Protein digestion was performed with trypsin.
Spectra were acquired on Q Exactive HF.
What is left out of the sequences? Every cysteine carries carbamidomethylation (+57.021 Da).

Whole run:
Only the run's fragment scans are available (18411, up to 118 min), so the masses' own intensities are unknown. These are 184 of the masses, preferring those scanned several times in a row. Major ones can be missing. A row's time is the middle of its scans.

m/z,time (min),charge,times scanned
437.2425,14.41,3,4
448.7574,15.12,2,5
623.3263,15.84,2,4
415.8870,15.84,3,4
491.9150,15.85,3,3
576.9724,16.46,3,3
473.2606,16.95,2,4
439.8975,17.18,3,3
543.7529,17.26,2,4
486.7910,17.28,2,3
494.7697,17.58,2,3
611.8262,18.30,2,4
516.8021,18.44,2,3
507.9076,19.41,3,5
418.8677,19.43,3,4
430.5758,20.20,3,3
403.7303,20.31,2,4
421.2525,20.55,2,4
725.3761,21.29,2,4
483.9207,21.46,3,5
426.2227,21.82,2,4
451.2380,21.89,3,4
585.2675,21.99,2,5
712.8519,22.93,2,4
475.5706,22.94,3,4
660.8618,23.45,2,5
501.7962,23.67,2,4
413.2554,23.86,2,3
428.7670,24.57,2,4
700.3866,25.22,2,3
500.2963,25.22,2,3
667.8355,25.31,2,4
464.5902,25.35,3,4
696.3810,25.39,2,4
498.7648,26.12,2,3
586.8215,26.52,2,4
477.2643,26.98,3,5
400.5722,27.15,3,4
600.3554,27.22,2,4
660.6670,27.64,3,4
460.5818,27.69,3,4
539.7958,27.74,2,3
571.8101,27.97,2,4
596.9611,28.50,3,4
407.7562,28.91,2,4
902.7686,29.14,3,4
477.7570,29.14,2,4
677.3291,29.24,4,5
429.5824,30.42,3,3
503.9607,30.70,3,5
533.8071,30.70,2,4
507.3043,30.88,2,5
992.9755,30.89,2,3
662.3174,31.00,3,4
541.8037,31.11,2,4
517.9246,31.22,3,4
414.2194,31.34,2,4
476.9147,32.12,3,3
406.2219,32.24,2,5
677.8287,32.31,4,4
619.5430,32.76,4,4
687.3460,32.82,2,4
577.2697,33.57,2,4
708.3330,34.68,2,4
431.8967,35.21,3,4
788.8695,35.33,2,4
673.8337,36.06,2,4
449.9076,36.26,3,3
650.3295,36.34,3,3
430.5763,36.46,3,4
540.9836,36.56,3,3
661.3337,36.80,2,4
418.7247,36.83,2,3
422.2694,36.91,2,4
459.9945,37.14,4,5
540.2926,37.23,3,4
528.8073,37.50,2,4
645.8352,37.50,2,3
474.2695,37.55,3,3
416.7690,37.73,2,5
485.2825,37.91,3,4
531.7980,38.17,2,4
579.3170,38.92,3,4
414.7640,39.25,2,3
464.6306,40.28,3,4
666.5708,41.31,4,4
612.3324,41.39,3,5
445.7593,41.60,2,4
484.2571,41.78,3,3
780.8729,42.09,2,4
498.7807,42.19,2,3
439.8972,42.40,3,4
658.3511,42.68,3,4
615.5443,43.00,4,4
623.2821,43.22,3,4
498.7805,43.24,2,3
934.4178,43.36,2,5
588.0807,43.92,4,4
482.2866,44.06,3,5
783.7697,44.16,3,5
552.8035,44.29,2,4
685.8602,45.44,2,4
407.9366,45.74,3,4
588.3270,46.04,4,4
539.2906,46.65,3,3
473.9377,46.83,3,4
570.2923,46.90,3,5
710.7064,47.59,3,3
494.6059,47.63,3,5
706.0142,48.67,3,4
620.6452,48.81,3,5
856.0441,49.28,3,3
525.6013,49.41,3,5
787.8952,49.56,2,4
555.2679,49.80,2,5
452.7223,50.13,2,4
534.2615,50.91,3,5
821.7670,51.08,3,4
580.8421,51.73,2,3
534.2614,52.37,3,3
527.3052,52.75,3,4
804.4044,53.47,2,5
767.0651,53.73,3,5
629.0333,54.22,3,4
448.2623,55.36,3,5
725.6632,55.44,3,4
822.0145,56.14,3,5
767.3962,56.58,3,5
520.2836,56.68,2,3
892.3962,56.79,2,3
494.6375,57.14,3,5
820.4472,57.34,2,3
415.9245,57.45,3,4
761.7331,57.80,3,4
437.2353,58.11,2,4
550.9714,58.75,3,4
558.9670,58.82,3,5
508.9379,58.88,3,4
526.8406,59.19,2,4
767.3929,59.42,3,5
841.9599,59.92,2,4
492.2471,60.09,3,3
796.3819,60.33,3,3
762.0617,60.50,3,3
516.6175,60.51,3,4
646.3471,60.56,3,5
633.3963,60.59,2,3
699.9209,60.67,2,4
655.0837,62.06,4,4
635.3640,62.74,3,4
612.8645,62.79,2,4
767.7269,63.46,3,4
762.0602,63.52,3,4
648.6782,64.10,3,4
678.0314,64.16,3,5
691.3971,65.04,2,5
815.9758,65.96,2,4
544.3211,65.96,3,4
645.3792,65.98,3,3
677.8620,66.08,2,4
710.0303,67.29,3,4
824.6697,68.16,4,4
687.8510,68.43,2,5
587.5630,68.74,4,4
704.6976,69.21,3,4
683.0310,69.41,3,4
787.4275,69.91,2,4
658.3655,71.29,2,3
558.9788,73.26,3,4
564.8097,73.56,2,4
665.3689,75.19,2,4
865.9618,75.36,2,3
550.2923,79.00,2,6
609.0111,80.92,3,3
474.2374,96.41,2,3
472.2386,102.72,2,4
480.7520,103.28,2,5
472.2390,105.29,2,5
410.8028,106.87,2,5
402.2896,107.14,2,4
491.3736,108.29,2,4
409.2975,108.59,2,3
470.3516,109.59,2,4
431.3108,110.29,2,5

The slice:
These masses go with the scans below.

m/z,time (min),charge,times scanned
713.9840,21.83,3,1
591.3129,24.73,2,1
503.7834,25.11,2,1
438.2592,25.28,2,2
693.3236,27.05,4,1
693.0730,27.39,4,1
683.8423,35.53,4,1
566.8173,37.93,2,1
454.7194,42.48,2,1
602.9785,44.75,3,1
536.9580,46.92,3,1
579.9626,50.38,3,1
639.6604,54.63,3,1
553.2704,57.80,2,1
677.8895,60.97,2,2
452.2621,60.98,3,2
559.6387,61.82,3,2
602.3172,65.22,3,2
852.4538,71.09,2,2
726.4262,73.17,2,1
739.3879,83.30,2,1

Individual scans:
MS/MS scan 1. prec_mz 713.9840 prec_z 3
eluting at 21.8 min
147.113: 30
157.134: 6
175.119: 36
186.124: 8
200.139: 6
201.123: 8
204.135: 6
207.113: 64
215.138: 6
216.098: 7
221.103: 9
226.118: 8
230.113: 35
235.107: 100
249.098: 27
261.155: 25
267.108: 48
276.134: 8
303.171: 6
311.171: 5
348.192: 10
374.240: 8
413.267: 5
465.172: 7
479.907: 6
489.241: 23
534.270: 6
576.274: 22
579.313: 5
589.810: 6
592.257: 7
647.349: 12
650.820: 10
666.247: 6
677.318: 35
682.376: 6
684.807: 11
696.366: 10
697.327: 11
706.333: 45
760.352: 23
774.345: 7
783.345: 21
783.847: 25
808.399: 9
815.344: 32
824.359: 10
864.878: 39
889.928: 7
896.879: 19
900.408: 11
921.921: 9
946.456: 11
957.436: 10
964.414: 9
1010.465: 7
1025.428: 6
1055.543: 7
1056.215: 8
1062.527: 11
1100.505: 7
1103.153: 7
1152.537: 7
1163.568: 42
Labelled peaks:
| m/z | ion |
|---|---|
| 175.119 | y1 |
| 489.241 | y5 |
| 576.274 | y6 |
| 677.318 | y7 |
| 824.359 | y8 |
| 1010.465 | y10 |
| 684.807 | y13 2+ |
| 815.344 | y15 2+ |
| 896.879 | y16 2+ |
| 235.107 | b2 |
| 348.192 | b3 |
| 946.456 | y10-CH4SO |
| 783.345 | y15-CH4SO 2+ |
| 864.878 | y16-CH4SO 2+ |
| 207.113 | a2 |
| 783.847 | y15-CH4SO 2+ 13C |
Proposed peptide: YALYNM(+15.99)DDKSVM(+15.99)TSGGAER
Probability correct: 99%

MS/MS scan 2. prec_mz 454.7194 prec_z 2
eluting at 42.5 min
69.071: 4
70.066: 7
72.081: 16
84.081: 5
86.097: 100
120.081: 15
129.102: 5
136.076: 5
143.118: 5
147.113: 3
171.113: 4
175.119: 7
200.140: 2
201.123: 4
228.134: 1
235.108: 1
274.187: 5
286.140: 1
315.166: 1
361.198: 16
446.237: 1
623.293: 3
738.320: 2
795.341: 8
Labelled peaks:
| m/z | ion |
|---|---|
| 175.119 | y1 |
| 361.198 | y2 |
| 623.293 | y4 |
| 738.320 | y5 |
| 795.341 | y6 |
| 171.113 | b2 |
| 286.140 | b3 |
| 143.118 | a2 |
| 86.097 | imm. L/I |
| 120.081 | imm. F |
Proposed peptide: IGDFDWR
Probability correct: 99%

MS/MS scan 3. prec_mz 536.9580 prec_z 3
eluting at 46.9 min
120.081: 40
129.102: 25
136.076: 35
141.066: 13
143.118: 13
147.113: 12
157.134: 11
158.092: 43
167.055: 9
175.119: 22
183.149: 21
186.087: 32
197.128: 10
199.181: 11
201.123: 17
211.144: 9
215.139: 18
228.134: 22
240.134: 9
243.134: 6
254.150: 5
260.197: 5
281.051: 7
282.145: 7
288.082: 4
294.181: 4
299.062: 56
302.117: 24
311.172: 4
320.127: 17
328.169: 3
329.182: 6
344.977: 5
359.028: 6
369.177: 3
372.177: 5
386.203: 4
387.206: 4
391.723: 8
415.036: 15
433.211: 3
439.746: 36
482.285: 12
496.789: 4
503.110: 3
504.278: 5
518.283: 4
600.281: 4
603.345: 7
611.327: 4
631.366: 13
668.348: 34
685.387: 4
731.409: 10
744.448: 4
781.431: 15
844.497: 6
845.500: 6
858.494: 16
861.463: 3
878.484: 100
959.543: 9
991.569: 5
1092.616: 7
Labelled peaks:
| m/z | ion |
|---|---|
| 175.119 | y1 |
| 482.285 | y4 |
| 611.327 | y5 |
| 668.348 | y6 |
| 781.431 | y7 |
| 878.484 | y8 |
| 439.746 | y8 2+ |
| 991.569 | y9 |
| 1092.616 | y10 |
| 186.087 | b2 |
| 386.203 | b4 |
| 861.463 | y8-NH3 |
| 282.145 | b3-NH3 |
| 369.177 | b4-NH3 |
| 600.281 | b6-H2O |
| 158.092 | a2 |
| 302.117 | SMT-H2O internal |
| 320.127 | SMT internal |
| 433.211 | LSMT internal |
Proposed peptide: NALSMTIPLGEGIHR
Probability correct: 99%

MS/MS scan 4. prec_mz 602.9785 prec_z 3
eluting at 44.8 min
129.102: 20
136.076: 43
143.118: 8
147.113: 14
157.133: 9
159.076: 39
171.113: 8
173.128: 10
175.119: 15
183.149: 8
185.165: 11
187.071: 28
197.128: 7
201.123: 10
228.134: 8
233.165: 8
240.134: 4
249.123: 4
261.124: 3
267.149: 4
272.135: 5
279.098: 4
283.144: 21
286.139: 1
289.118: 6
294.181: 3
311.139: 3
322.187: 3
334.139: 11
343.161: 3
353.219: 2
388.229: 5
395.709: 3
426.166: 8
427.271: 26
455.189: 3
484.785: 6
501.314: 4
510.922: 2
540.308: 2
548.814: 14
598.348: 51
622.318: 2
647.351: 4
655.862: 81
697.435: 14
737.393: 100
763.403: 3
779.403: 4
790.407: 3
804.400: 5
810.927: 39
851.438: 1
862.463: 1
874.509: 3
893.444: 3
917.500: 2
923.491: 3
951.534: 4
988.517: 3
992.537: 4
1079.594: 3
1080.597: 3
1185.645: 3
Labelled peaks:
| m/z | ion |
|---|---|
| 175.119 | y1 |
| 388.229 | y4 |
| 501.314 | y5 |
| 697.435 | y7 |
| 427.271 | y8 2+ |
| 484.785 | y9 2+ |
| 548.814 | y10 2+ |
| 598.348 | y11 2+ |
| 655.862 | y12 2+ |
| 737.393 | y13 2+ |
| 810.927 | y14 2+ |
| 187.071 | b2 |
| 334.139 | b3 |
| 272.135 | y3-NH3 |
| 951.534 | y9-NH3 |
| 1079.594 | y10-NH3 |
| 647.351 | y12-NH3 2+ |
| 159.076 | a2 |
| 197.128 | PV internal |
| 228.134 | VQ internal |
| 279.098 | YD internal |
| 283.144 | FY-CO internal |
| 311.139 | FY internal |
| 343.161 | DVQ internal |
| 426.166 | FYD internal |
| 136.076 | imm. Y |
| 1080.597 | y10-NH3 13C |
Proposed peptide: DAFYDVQDRPVIVGGR
Probability correct: 99%

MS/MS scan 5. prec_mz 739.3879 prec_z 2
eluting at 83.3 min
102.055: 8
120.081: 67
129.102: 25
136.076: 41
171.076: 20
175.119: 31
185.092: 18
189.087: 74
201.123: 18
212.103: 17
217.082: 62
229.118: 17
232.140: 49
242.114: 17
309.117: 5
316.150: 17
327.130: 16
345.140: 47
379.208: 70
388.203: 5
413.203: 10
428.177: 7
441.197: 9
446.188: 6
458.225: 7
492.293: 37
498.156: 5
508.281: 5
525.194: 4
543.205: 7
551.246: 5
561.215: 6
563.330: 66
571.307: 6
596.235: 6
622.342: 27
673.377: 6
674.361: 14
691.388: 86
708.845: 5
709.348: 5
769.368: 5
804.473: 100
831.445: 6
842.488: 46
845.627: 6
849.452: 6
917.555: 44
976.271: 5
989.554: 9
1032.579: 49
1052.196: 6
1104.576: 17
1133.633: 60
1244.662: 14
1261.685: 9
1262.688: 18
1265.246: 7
Labelled peaks:
| m/z | ion |
|---|---|
| 175.119 | y1 |
| 232.140 | y2 |
| 379.208 | y3 |
| 492.293 | y4 |
| 563.330 | y5 |
| 691.388 | y6 |
| 804.473 | y7 |
| 917.555 | y8 |
| 1032.579 | y9 |
| 1133.633 | y10 |
| 1261.685 | y11 |
| 217.082 | b2 |
| 345.140 | b3 |
| 446.188 | b4 |
| 561.215 | b5 |
| 674.361 | y6-NH3 |
| 508.281 | y9-NH3 2+ |
| 1244.662 | y11-NH3 |
| 622.342 | y11-H2O 2+ |
| 327.130 | b3-H2O |
| 428.177 | b4-H2O |
| 543.205 | b5-H2O |
| 769.368 | b7-H2O |
| 189.087 | a2 |
| 201.123 | DL-CO internal |
| 229.118 | DL internal |
| 458.225 | QTDL internal |
| 102.055 | imm. E |
| 120.081 | imm. F |
Proposed peptide: SEQTDLLQALFGR
Probability correct: 99%

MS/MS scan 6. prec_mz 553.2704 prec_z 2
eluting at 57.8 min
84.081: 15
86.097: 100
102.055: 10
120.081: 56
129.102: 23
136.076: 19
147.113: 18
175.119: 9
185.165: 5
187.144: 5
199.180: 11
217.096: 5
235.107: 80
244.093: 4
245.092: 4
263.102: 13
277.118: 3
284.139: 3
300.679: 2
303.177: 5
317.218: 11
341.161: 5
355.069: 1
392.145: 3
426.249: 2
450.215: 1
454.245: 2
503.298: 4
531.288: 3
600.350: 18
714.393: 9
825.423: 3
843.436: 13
Labelled peaks:
| m/z | ion |
|---|---|
| 147.113 | y1 |
| 317.218 | y3 |
| 503.298 | y4 |
| 600.350 | y5 |
| 300.679 | y5 2+ |
| 714.393 | y6 |
| 843.436 | y7 |
| 263.102 | b2 |
| 392.145 | b3 |
| 129.102 | y1-H2O |
| 825.423 | y7-H2O |
| 245.092 | b2-H2O |
| 235.107 | a2 |
| 244.093 | EN internal |
| 277.118 | FE internal |
| 284.139 | PW internal |
| 341.161 | PWG internal |
| 454.245 | PWGL internal |
| 84.081 | imm. K-NH3 |
| 86.097 | imm. L/I |
| 102.055 | imm. E |
| 120.081 | imm. F |
Proposed peptide: DFENPWGLK
Probability correct: 99%

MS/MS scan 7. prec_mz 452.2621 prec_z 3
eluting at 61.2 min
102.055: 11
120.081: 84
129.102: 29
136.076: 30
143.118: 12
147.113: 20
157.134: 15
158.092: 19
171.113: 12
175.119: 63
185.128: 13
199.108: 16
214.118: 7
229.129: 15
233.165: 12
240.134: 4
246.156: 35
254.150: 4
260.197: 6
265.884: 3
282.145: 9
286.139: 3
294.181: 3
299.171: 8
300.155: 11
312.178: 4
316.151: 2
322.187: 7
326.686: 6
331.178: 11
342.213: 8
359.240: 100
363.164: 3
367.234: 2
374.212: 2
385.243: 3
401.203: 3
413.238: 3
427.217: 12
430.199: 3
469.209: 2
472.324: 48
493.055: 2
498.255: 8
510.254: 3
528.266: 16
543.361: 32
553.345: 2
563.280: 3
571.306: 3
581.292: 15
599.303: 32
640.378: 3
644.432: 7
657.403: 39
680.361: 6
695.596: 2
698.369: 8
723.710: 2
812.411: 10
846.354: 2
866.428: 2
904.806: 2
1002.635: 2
Labelled peaks:
| m/z | ion |
|---|---|
| 175.119 | y1 |
| 246.156 | y2 |
| 359.240 | y3 |
| 472.324 | y4 |
| 543.361 | y5 |
| 657.403 | y6 |
| 199.108 | b2 |
| 300.155 | b3 |
| 413.238 | b4 |
| 528.266 | b5 |
| 599.303 | b6 |
| 698.369 | b7 |
| 812.411 | b8 |
| 158.092 | y1-NH3 |
| 229.129 | y2-NH3 |
| 342.213 | y3-NH3 |
| 640.378 | y6-NH3 |
| 282.145 | b3-H2O |
| 510.254 | b5-H2O |
| 581.292 | b6-H2O |
| 680.361 | b7-H2O |
| 866.428 | b9-NH3 |
| 171.113 | a2 |
| 385.243 | a4 |
| 571.306 | a6 |
| 157.134 | AL-CO internal |
| 185.128 | AL internal |
| 214.118 | VN internal |
| 286.139 | DAV internal |
| 299.171 | NAL internal |
| 401.203 | TIDA internal |
| 427.217 | PTID internal |
| 498.255 | PTIDA internal |
Proposed peptide: TPTIDAVNALLAR
Probability correct: 99%

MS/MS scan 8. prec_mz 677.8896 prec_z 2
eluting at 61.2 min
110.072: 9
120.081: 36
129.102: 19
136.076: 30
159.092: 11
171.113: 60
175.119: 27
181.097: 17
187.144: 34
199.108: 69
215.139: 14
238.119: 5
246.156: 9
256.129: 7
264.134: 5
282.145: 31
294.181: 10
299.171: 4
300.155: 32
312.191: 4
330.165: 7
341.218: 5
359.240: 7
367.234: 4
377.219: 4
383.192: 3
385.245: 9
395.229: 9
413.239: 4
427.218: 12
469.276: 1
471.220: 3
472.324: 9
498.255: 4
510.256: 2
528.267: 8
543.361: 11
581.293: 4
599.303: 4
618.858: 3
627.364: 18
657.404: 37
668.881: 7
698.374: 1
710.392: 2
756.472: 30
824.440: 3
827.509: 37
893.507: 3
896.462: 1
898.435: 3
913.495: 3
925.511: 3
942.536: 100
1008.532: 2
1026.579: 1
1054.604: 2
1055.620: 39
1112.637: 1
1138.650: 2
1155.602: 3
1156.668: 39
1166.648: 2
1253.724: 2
The same neutral mass as scan 7, in a different charge state and at about the same time. The peaks in common include that scan's b6, b7, y1, y2, y3, y4, y5 and y6.
Labelled peaks:
| m/z | ion |
|---|---|
| 175.119 | y1 |
| 246.156 | y2 |
| 359.240 | y3 |
| 472.324 | y4 |
| 543.361 | y5 |
| 657.404 | y6 |
| 756.472 | y7 |
| 827.509 | y8 |
| 942.536 | y9 |
| 1055.620 | y10 |
| 1156.668 | y11 |
| 1253.724 | y12 |
| 627.364 | y12 2+ |
| 199.108 | b2 |
| 300.155 | b3 |
| 413.239 | b4 |
| 528.267 | b5 |
| 599.303 | b6 |
| 698.374 | b7 |
| 925.511 | y9-NH3 |
| 1138.650 | y11-H2O |
| 181.097 | b2-H2O |
| 282.145 | b3-H2O |
| 395.229 | b4-H2O |
| 510.256 | b5-H2O |
| 581.293 | b6-H2O |
| 171.113 | a2 |
| 385.245 | a4 |
| 668.881 | prec-H2O 2+ |
| 187.144 | TI-CO internal |
| 215.139 | TI internal |
| 294.181 | PTI-H2O internal |
| 299.171 | NAL internal |
| 312.191 | PTI internal |
| 330.165 | TID internal |
| 427.218 | PTID internal |
| 498.255 | PTIDA internal |
Proposed peptide: TPTIDAVNALLAR
Probability correct: 99%

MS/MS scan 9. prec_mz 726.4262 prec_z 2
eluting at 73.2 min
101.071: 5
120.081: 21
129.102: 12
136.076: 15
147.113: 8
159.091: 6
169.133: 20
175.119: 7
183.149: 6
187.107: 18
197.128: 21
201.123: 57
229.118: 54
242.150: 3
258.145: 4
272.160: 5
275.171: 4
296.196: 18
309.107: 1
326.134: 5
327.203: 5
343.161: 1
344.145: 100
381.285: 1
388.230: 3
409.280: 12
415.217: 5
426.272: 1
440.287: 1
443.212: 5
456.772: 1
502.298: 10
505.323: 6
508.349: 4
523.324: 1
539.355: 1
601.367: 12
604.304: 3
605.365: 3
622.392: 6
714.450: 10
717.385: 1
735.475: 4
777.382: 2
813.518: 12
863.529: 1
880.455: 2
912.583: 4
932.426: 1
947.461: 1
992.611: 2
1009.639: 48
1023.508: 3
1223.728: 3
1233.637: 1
Labelled peaks:
| m/z | ion |
|---|---|
| 147.113 | y1 |
| 275.171 | y2 |
| 502.298 | y4 |
| 601.367 | y5 |
| 714.450 | y6 |
| 813.518 | y7 |
| 912.583 | y8 |
| 1009.639 | y9 |
| 505.323 | y9 2+ |
| 1223.728 | y11 |
| 229.118 | b2 |
| 344.145 | b3 |
| 443.212 | b4 |
| 129.102 | y1-H2O |
| 258.145 | y2-NH3 |
| 992.611 | y9-NH3 |
| 326.134 | b3-H2O |
| 201.123 | a2 |
| 415.217 | a4 |
| 169.133 | VP-CO internal |
| 197.128 | VP internal |
| 242.150 | LQ internal |
| 296.196 | VPV internal |
| 327.203 | IVN internal |
| 409.280 | PVVI internal |
| 426.272 | VIVN internal |
| 440.287 | IVNL internal |
| 508.349 | PVVIV internal |
| 622.392 | PVVIVN internal |
| 101.071 | imm. Q |
Proposed peptide: DLDVPVVIVNLQK
Probability correct: 99%

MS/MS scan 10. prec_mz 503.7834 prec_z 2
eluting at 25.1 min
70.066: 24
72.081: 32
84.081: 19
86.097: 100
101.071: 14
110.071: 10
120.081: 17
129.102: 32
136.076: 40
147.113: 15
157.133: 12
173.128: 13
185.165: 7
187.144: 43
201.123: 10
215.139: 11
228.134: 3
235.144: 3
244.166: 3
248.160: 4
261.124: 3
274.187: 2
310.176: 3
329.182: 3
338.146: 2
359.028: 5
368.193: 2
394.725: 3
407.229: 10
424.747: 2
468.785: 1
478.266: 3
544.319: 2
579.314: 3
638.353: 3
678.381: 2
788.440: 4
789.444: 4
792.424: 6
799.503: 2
Labelled peaks:
| m/z | ion |
|---|---|
| 147.113 | y1 |
| 310.176 | y2 |
| 407.229 | y3 |
| 478.266 | y4 |
| 579.314 | y5 |
| 678.381 | y6 |
| 792.424 | y7 |
| 215.139 | b2 |
| 329.182 | b3 |
| 129.102 | y1-H2O |
| 187.144 | a2 |
| 173.128 | VT-CO internal |
| 201.123 | VT internal |
| 228.134 | LN internal |
| 261.124 | PY internal |
| 70.066 | imm. P |
| 72.081 | imm. V |
| 84.081 | imm. K-NH3 |
| 86.097 | imm. L/I |
| 136.076 | imm. Y |
Proposed peptide: TLNVTAPYK
Probability correct: 99%

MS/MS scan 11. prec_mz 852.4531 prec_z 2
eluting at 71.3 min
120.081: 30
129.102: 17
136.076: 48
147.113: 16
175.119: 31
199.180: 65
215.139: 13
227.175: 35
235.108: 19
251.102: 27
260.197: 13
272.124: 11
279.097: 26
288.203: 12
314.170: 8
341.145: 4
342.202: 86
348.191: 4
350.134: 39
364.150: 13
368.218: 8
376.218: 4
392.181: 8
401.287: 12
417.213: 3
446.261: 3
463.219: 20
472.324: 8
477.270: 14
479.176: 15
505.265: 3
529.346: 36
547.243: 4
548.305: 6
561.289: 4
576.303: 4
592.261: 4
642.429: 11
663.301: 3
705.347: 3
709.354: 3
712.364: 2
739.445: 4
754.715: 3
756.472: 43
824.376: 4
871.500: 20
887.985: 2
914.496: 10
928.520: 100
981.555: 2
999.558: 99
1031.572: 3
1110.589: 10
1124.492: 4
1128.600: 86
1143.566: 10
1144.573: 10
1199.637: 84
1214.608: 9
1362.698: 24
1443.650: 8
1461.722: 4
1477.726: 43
Labelled peaks: nothing assigned
Proposed peptide: no peptide assigned

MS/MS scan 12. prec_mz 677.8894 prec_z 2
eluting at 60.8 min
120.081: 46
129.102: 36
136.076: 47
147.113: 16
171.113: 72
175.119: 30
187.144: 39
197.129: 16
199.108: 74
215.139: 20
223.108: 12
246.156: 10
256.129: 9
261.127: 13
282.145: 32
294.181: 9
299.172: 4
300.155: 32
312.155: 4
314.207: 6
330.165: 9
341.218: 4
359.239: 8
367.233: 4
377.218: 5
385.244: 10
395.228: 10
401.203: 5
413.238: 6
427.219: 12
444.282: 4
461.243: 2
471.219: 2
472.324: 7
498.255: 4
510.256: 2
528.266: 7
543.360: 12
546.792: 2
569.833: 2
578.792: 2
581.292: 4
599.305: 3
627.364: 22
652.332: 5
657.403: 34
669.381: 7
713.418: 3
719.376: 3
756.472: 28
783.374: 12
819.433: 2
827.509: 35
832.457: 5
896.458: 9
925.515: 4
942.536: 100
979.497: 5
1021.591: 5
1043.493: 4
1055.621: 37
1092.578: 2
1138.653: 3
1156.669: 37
The same neutral mass as scan 7, at another charge and at about the same time. Shared peaks include scan 7's b5, b6, y1, y2, y3, y4, y5 and y6.
Labelled peaks:
| m/z | ion |
|---|---|
| 175.119 | y1 |
| 246.156 | y2 |
| 359.239 | y3 |
| 472.324 | y4 |
| 543.360 | y5 |
| 657.403 | y6 |
| 756.472 | y7 |
| 827.509 | y8 |
| 942.536 | y9 |
| 1055.621 | y10 |
| 1156.669 | y11 |
| 627.364 | y12 2+ |
| 199.108 | b2 |
| 300.155 | b3 |
| 413.238 | b4 |
| 528.266 | b5 |
| 599.305 | b6 |
| 925.515 | y9-NH3 |
| 1138.653 | y11-H2O |
| 569.833 | y11-H2O 2+ |
| 282.145 | b3-H2O |
| 395.228 | b4-H2O |
| 510.256 | b5-H2O |
| 581.292 | b6-H2O |
| 171.113 | a2 |
| 385.244 | a4 |
| 669.381 | prec-NH3 2+ |
| 187.144 | TI-CO internal |
| 197.129 | TI-H2O internal |
| 215.139 | TI internal |
| 299.172 | NAL internal |
| 312.155 | TID-H2O internal |
| 330.165 | TID internal |
| 401.203 | TIDA internal |
| 427.219 | PTID internal |
| 498.255 | PTIDA internal |
Proposed peptide: TPTIDAVNALLAR
Probability correct: 99%

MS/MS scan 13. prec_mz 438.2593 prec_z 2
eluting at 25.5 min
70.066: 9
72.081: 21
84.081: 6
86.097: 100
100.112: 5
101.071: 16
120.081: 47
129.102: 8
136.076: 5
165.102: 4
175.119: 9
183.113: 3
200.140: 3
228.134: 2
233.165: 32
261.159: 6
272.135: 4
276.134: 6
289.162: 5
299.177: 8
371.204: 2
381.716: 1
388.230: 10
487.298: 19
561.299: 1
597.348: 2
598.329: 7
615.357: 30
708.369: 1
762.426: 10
Labelled peaks:
| m/z | ion |
|---|---|
| 175.119 | y1 |
| 289.162 | y2 |
| 388.230 | y3 |
| 487.298 | y4 |
| 615.357 | y5 |
| 762.426 | y6 |
| 381.716 | y6 2+ |
| 261.159 | b2 |
| 272.135 | y2-NH3 |
| 598.329 | y5-NH3 |
| 371.204 | b3-H2O |
| 233.165 | a2 |
| 200.140 | QV-CO internal |
| 228.134 | QV internal |
| 276.134 | FQ internal |
| 72.081 | imm. V |
| 86.097 | imm. L/I |
| 101.071 | imm. Q |
| 120.081 | imm. F |
Proposed peptide: IFQVVNR
Probability correct: 99%

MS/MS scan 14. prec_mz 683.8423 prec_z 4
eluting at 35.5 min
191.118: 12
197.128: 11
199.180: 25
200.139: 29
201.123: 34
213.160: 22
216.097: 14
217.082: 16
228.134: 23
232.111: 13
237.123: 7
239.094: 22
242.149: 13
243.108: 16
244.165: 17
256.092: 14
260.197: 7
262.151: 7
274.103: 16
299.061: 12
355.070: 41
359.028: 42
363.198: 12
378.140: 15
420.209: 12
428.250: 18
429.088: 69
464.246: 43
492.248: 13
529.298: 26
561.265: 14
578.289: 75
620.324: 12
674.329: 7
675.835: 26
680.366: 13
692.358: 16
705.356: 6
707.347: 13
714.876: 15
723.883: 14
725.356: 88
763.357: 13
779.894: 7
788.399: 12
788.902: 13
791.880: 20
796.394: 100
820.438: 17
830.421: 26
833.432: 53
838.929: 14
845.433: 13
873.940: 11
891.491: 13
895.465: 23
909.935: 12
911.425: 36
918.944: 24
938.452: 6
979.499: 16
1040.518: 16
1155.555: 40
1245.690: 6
Labelled peaks:
| m/z | ion |
|---|---|
| 262.151 | y2 |
| 363.198 | y3 |
| 464.246 | y4 |
| 578.289 | y5 |
| 725.356 | y6 |
| 796.394 | y7 |
| 895.465 | y8 |
| 200.139 | b2 |
| 428.250 | b4 |
| 705.356 | b6 |
| 1245.690 | b11 |
| 680.366 | b12 2+ |
| 723.883 | b13 2+ |
| 788.399 | b14 2+ |
| 838.929 | b15 2+ |
| 918.944 | b16 2+ |
| 561.265 | y5-NH3 |
| 707.347 | y6-H2O |
| 714.876 | b13-H2O 2+ |
| 779.894 | b14-NH3 2+ |
| 830.421 | b15-NH3 2+ |
| 909.935 | b16-H2O 2+ |
| 216.097 | NT internal |
| 217.082 | SE internal |
| 228.134 | LN internal |
| 788.902 | b14 2+ 13C |
Proposed peptide: AKVENYKELGLNSETCVAFNTTSR isolated at M+1
Probability correct: 99%

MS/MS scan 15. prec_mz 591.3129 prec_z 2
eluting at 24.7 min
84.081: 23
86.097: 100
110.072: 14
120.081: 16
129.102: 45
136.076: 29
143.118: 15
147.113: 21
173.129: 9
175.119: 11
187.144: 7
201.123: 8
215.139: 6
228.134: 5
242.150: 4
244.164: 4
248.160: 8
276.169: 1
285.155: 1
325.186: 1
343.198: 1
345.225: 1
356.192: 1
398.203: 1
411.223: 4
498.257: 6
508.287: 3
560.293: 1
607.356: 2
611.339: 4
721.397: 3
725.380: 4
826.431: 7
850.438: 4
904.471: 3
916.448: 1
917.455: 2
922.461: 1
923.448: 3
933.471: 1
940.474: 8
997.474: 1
Labelled peaks:
| m/z | ion |
|---|---|
| 147.113 | y1 |
| 248.160 | y2 |
| 411.223 | y3 |
| 498.257 | y4 |
| 611.339 | y5 |
| 725.380 | y6 |
| 826.431 | y7 |
| 940.474 | y8 |
| 242.150 | b3 |
| 356.192 | b4 |
| 129.102 | y1-H2O |
| 922.461 | y8-H2O |
| 923.448 | y8-NH3 |
| 916.448 | b9-H2O |
| 173.129 | LS-CO internal |
| 201.123 | LS internal |
| 228.134 | LN internal |
| 285.155 | GLN internal |
| 84.081 | imm. K-NH3 |
| 86.097 | imm. L/I |
| 136.076 | imm. Y |
Proposed peptide: AGLNTNLSYTK
Probability correct: 99%

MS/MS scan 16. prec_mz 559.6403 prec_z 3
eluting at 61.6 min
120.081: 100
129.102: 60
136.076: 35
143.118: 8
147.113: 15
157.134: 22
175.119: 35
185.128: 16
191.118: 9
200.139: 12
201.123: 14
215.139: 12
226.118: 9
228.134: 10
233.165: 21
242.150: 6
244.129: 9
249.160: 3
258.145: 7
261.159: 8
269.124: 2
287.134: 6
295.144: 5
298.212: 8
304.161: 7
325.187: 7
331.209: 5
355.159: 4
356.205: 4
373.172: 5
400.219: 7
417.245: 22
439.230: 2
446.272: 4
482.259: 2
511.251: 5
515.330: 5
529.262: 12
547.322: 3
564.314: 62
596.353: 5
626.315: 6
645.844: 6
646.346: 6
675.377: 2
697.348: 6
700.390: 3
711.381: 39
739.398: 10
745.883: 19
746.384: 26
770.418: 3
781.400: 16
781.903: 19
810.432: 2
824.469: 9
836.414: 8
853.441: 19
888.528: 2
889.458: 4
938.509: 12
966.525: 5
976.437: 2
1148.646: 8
Labelled peaks:
| m/z | ion |
|---|---|
| 175.119 | y1 |
| 304.161 | y2 |
| 417.245 | y3 |
| 564.314 | y4 |
| 711.381 | y5 |
| 824.469 | y6 |
| 938.509 | y7 |
| 1148.646 | y9 |
| 400.219 | b4 |
| 529.262 | b5 |
| 626.315 | b6 |
| 739.398 | b7 |
| 853.441 | b8 |
| 966.525 | b9 |
| 287.134 | y2-NH3 |
| 511.251 | b5-H2O |
| 836.414 | b8-NH3 |
| 129.102 | a2 |
| 244.129 | a3 |
| 200.139 | LN-CO internal |
| 228.134 | LN internal |
| 233.165 | LF-CO internal |
| 258.145 | KE internal |
| 261.159 | LF internal |
| 295.144 | FF internal |
| 325.187 | PLN internal |
| 355.159 | DKE-H2O internal |
| 373.172 | DKE internal |
| 120.081 | imm. F |
Proposed peptide: GVDKEPLNLFFIER
Probability correct: 99%

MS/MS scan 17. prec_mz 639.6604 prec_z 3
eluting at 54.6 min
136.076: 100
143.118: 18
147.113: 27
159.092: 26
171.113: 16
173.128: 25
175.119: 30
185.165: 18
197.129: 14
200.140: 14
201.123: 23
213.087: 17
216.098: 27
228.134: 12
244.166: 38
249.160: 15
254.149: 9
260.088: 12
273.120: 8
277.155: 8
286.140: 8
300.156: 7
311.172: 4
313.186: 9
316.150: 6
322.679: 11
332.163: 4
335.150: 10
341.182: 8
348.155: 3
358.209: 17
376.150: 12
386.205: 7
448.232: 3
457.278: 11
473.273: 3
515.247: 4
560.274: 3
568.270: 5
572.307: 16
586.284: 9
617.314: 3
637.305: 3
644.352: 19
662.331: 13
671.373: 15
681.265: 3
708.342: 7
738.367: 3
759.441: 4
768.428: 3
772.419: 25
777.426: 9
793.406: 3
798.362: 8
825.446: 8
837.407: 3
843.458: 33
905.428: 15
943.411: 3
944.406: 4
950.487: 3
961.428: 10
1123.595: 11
Labelled peaks:
| m/z | ion |
|---|---|
| 147.113 | y1 |
| 244.166 | y2 |
| 358.209 | y3 |
| 457.278 | y4 |
| 572.307 | y5 |
| 671.373 | y6 |
| 772.419 | y7 |
| 843.458 | y8 |
| 216.098 | b2 |
| 273.120 | b3 |
| 386.205 | b4 |
| 515.247 | b5 |
| 586.284 | b6 |
| 798.362 | b8 |
| 961.428 | b9 |
| 341.182 | y3-NH3 |
| 825.446 | y8-H2O |
| 568.270 | b6-H2O |
| 943.411 | b9-H2O |
| 944.406 | b9-NH3 |
| 143.118 | GI-CO internal |
| 171.113 | GI internal |
| 173.128 | TV-CO internal |
| 201.123 | TV internal |
| 213.087 | PD internal |
| 249.160 | YL-CO internal |
| 277.155 | YL internal |
| 300.156 | GIE internal |
| 311.172 | VNP internal |
| 316.150 | TVD internal |
| 376.150 | PDY internal |
| 560.274 | PDYLA internal |
| 136.076 | imm. Y |
Proposed peptide: NTGIEAPDYLATVDVNPK
Probability correct: 99%

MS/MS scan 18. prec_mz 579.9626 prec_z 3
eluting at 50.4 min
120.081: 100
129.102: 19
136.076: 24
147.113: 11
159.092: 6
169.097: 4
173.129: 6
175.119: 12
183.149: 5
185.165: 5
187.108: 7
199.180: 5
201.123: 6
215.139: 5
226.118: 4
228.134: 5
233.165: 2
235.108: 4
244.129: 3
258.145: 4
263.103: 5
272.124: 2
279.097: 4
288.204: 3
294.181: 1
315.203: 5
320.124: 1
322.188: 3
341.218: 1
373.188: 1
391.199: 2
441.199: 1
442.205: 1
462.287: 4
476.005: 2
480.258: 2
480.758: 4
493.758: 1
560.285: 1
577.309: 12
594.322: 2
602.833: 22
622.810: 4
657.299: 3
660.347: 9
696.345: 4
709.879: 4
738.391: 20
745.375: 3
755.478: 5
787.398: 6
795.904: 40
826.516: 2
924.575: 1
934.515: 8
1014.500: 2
Labelled peaks:
| m/z | ion |
|---|---|
| 175.119 | y1 |
| 322.188 | y2 |
| 480.258 | y4 |
| 577.309 | y5 |
| 934.515 | y8 |
| 602.833 | y10 2+ |
| 660.347 | y11 2+ |
| 709.879 | y12 2+ |
| 738.391 | y13 2+ |
| 795.904 | y14 2+ |
| 263.103 | b2 |
| 320.124 | b3 |
| 1014.500 | b9 |
| 560.285 | y5-NH3 |
| 594.322 | y10-NH3 2+ |
| 787.398 | y14-NH3 2+ |
| 442.205 | b8-H2O 2+ |
| 235.108 | a2 |
| 272.124 | N(+0.98)GV internal |
| 120.081 | imm. F |
Proposed peptide: FN(+0.98)GVDNRPIFPTGFR
Probability correct: 99%

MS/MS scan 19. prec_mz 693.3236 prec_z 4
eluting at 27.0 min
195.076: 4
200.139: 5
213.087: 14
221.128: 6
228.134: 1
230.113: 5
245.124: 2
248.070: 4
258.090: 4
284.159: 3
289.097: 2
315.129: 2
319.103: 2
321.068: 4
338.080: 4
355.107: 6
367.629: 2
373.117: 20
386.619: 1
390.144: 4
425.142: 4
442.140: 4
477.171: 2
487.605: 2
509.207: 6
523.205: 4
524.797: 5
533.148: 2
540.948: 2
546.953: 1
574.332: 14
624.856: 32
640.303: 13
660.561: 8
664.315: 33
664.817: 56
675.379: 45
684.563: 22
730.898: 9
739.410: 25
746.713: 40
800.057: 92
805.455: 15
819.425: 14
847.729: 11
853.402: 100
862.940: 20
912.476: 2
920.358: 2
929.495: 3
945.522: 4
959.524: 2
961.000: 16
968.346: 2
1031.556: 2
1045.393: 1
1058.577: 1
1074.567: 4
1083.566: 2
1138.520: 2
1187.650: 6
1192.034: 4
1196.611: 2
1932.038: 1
Labelled peaks:
| m/z | ion |
|---|---|
| 805.455 | y7 |
| 524.797 | y9 2+ |
| 574.332 | y10 2+ |
| 624.856 | y11 2+ |
| 675.379 | y12 2+ |
| 739.410 | y13 2+ |
| 819.425 | y14 2+ |
| 862.940 | y15 2+ |
| 912.476 | y16 2+ |
| 961.000 | y17 2+ |
| 664.315 | y22 4+ |
| 213.087 | b2 |
| 373.117 | b3 |
| 533.148 | b4 |
| 425.142 | b6 2+ |
| 1045.393 | b8 |
| 523.205 | b8 2+ |
| 245.124 | y2-NH3 |
| 1031.556 | y9-NH3 |
| 730.898 | y13-NH3 2+ |
| 195.076 | b2-H2O |
| 355.107 | b3-H2O |
| 284.159 | PVS internal |
| 390.144 | CQT internal |
| 477.171 | CCR internal |
Proposed peptide: DPCCCRPVSCQTTVSRPVTFVSR isolated at M+1
Probability correct: 99%

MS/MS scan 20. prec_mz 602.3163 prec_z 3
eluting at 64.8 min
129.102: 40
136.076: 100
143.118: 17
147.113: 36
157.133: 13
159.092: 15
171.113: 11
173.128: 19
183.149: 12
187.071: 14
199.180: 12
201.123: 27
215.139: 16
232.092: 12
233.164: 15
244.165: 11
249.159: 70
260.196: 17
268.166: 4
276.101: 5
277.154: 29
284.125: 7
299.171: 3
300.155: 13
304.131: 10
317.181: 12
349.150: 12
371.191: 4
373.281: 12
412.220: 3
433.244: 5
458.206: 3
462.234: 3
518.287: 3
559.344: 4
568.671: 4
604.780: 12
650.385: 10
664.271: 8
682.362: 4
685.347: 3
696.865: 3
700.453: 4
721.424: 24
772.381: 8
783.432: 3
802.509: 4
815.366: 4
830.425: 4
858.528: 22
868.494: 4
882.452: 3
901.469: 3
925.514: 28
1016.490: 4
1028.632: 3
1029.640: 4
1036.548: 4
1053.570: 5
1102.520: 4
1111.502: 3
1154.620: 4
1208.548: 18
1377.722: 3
Labelled peaks:
| m/z | ion |
|---|---|
| 147.113 | y1 |
| 260.196 | y2 |
| 373.281 | y3 |
| 650.385 | y5 |
| 721.424 | y6 |
| 868.494 | y7 |
| 925.514 | y8 |
| 1053.570 | y9 |
| 1154.620 | y10 |
| 277.154 | b2 |
| 433.244 | b4 |
| 129.102 | y1-H2O |
| 317.181 | y5-NH3 2+ |
| 1036.548 | y9-NH3 |
| 249.159 | a2 |
| 276.101 | GM(+15.99)A internal |
| 304.131 | VGM(+15.99) internal |
| 349.150 | ANY internal |
| 462.234 | ANYI internal |
| 136.076 | imm. Y |
Proposed peptide: YIVGM(+15.99)ATQGFANYILK
Probability correct: 99%

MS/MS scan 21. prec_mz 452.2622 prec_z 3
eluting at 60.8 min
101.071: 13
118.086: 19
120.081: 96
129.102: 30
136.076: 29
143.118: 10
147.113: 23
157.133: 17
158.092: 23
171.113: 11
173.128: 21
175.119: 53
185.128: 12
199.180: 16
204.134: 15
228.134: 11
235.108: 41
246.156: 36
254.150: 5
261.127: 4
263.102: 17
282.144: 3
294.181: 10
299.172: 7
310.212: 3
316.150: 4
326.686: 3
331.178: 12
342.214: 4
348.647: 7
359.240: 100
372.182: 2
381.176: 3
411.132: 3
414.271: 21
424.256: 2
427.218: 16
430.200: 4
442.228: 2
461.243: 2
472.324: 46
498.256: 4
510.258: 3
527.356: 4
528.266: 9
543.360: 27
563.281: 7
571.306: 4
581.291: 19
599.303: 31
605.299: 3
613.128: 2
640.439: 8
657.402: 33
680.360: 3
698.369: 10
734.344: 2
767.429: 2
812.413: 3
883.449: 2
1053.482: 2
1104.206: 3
Same neutral mass as scan 8, at another charge and at about the same time. Shared peaks include scan 8's b6, b7, y1, y2, y3, y4, y5 and y6.
Labelled peaks:
| m/z | ion |
|---|---|
| 175.119 | y1 |
| 246.156 | y2 |
| 359.240 | y3 |
| 472.324 | y4 |
| 543.360 | y5 |
| 657.402 | y6 |
| 528.266 | b5 |
| 599.303 | b6 |
| 698.369 | b7 |
| 812.413 | b8 |
| 883.449 | b9 |
| 158.092 | y1-NH3 |
| 342.214 | y3-NH3 |
| 282.144 | b3-H2O |
| 510.258 | b5-H2O |
| 581.291 | b6-H2O |
| 680.360 | b7-H2O |
| 171.113 | a2 |
| 571.306 | a6 |
| 157.133 | AL-CO internal |
| 185.128 | AL internal |
| 299.172 | NAL internal |
| 427.218 | PTID internal |
| 498.256 | PTIDA internal |
Proposed peptide: TPTIDAVNALLAR
Probability correct: 99%

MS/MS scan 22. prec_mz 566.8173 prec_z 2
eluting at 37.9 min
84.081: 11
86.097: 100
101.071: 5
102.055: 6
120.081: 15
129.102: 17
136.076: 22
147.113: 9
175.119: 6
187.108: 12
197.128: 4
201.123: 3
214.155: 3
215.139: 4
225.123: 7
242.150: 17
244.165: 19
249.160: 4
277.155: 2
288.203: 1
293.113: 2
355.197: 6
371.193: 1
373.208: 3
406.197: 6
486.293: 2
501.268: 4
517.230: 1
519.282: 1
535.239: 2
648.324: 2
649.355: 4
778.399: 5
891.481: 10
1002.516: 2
Labelled peaks:
| m/z | ion |
|---|---|
| 147.113 | y1 |
| 244.165 | y2 |
| 373.208 | y3 |
| 486.293 | y4 |
| 649.355 | y5 |
| 778.399 | y6 |
| 891.481 | y7 |
| 242.150 | b2 |
| 129.102 | y1-H2O |
| 355.197 | y3-H2O |
| 1002.516 | y8-NH3 |
| 501.268 | y8-H2O 2+ |
| 225.123 | b2-NH3 |
| 214.155 | a2 |
| 249.160 | YI-CO internal |
| 277.155 | YI internal |
| 293.113 | EY internal |
| 371.193 | QIE internal |
| 406.197 | IEY internal |
| 519.282 | IEYI internal |
| 535.239 | EYIE internal |
| 84.081 | imm. K-NH3 |
| 86.097 | imm. L/I |
| 101.071 | imm. Q |
| 102.055 | imm. E |
| 136.076 | imm. Y |
Proposed peptide: IQIEYIEPK
Probability correct: 99%

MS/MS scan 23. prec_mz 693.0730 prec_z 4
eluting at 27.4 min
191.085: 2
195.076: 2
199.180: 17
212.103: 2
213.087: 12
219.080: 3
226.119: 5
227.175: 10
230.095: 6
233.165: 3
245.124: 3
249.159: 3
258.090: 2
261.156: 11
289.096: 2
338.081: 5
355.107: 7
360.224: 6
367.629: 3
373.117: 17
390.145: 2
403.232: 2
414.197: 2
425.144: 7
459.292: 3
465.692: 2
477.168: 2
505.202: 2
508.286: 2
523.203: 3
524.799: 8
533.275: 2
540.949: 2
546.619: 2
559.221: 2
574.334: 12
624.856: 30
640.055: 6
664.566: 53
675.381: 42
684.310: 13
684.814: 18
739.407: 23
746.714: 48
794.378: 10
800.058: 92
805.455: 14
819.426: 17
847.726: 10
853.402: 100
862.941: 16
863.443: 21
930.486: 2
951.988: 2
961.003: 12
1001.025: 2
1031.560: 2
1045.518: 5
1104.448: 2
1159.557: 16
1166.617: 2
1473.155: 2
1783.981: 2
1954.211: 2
Labelled peaks:
| m/z | ion |
|---|---|
| 508.286 | y4 |
| 805.455 | y7 |
| 403.232 | y7 2+ |
| 524.799 | y9 2+ |
| 574.334 | y10 2+ |
| 624.856 | y11 2+ |
| 675.381 | y12 2+ |
| 739.407 | y13 2+ |
| 819.426 | y14 2+ |
| 546.619 | y14 3+ |
| 862.941 | y15 2+ |
| 961.003 | y17 2+ |
| 640.055 | y21 4+ |
| 213.087 | b2 |
| 373.117 | b3 |
| 425.144 | b6 2+ |
| 523.203 | b8 2+ |
| 245.124 | y2-NH3 |
| 1031.560 | y9-NH3 |
| 951.988 | y17-H2O 2+ |
| 195.076 | b2-H2O |
| 355.107 | b3-H2O |
| 390.145 | CQT internal |
| 477.168 | CCR internal |
| 863.443 | y15 2+ 13C |
Proposed peptide: DPCCCRPVSCQTTVSRPVTFVSR
Probability correct: 99%

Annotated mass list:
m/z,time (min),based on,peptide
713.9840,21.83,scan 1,YALYNM(+15.99)DDKSVM(+15.99)TSGGAER
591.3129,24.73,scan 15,AGLNTNLSYTK
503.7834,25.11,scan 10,TLNVTAPYK
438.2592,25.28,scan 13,IFQVVNR
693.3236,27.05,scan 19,DPCCCRPVSCQTTVSRPVTFVSR isolated at M+1
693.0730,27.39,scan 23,DPCCCRPVSCQTTVSRPVTFVSR
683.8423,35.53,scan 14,AKVENYKELGLNSETCVAFNTTSR isolated at M+1
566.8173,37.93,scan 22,IQIEYIEPK
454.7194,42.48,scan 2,IGDFDWR
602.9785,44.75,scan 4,DAFYDVQDRPVIVGGR
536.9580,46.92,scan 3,NALSMTIPLGEGIHR
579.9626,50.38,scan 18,FN(+0.98)GVDNRPIFPTGFR
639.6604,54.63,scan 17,NTGIEAPDYLATVDVNPK
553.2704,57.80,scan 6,DFENPWGLK
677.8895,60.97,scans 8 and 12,TPTIDAVNALLAR
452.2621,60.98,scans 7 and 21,TPTIDAVNALLAR
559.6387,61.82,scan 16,GVDKEPLNLFFIER
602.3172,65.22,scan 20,YIVGM(+15.99)ATQGFANYILK
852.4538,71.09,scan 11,unknown
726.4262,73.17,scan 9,DLDVPVVIVNLQK
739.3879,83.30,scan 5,SEQTDLLQALFGR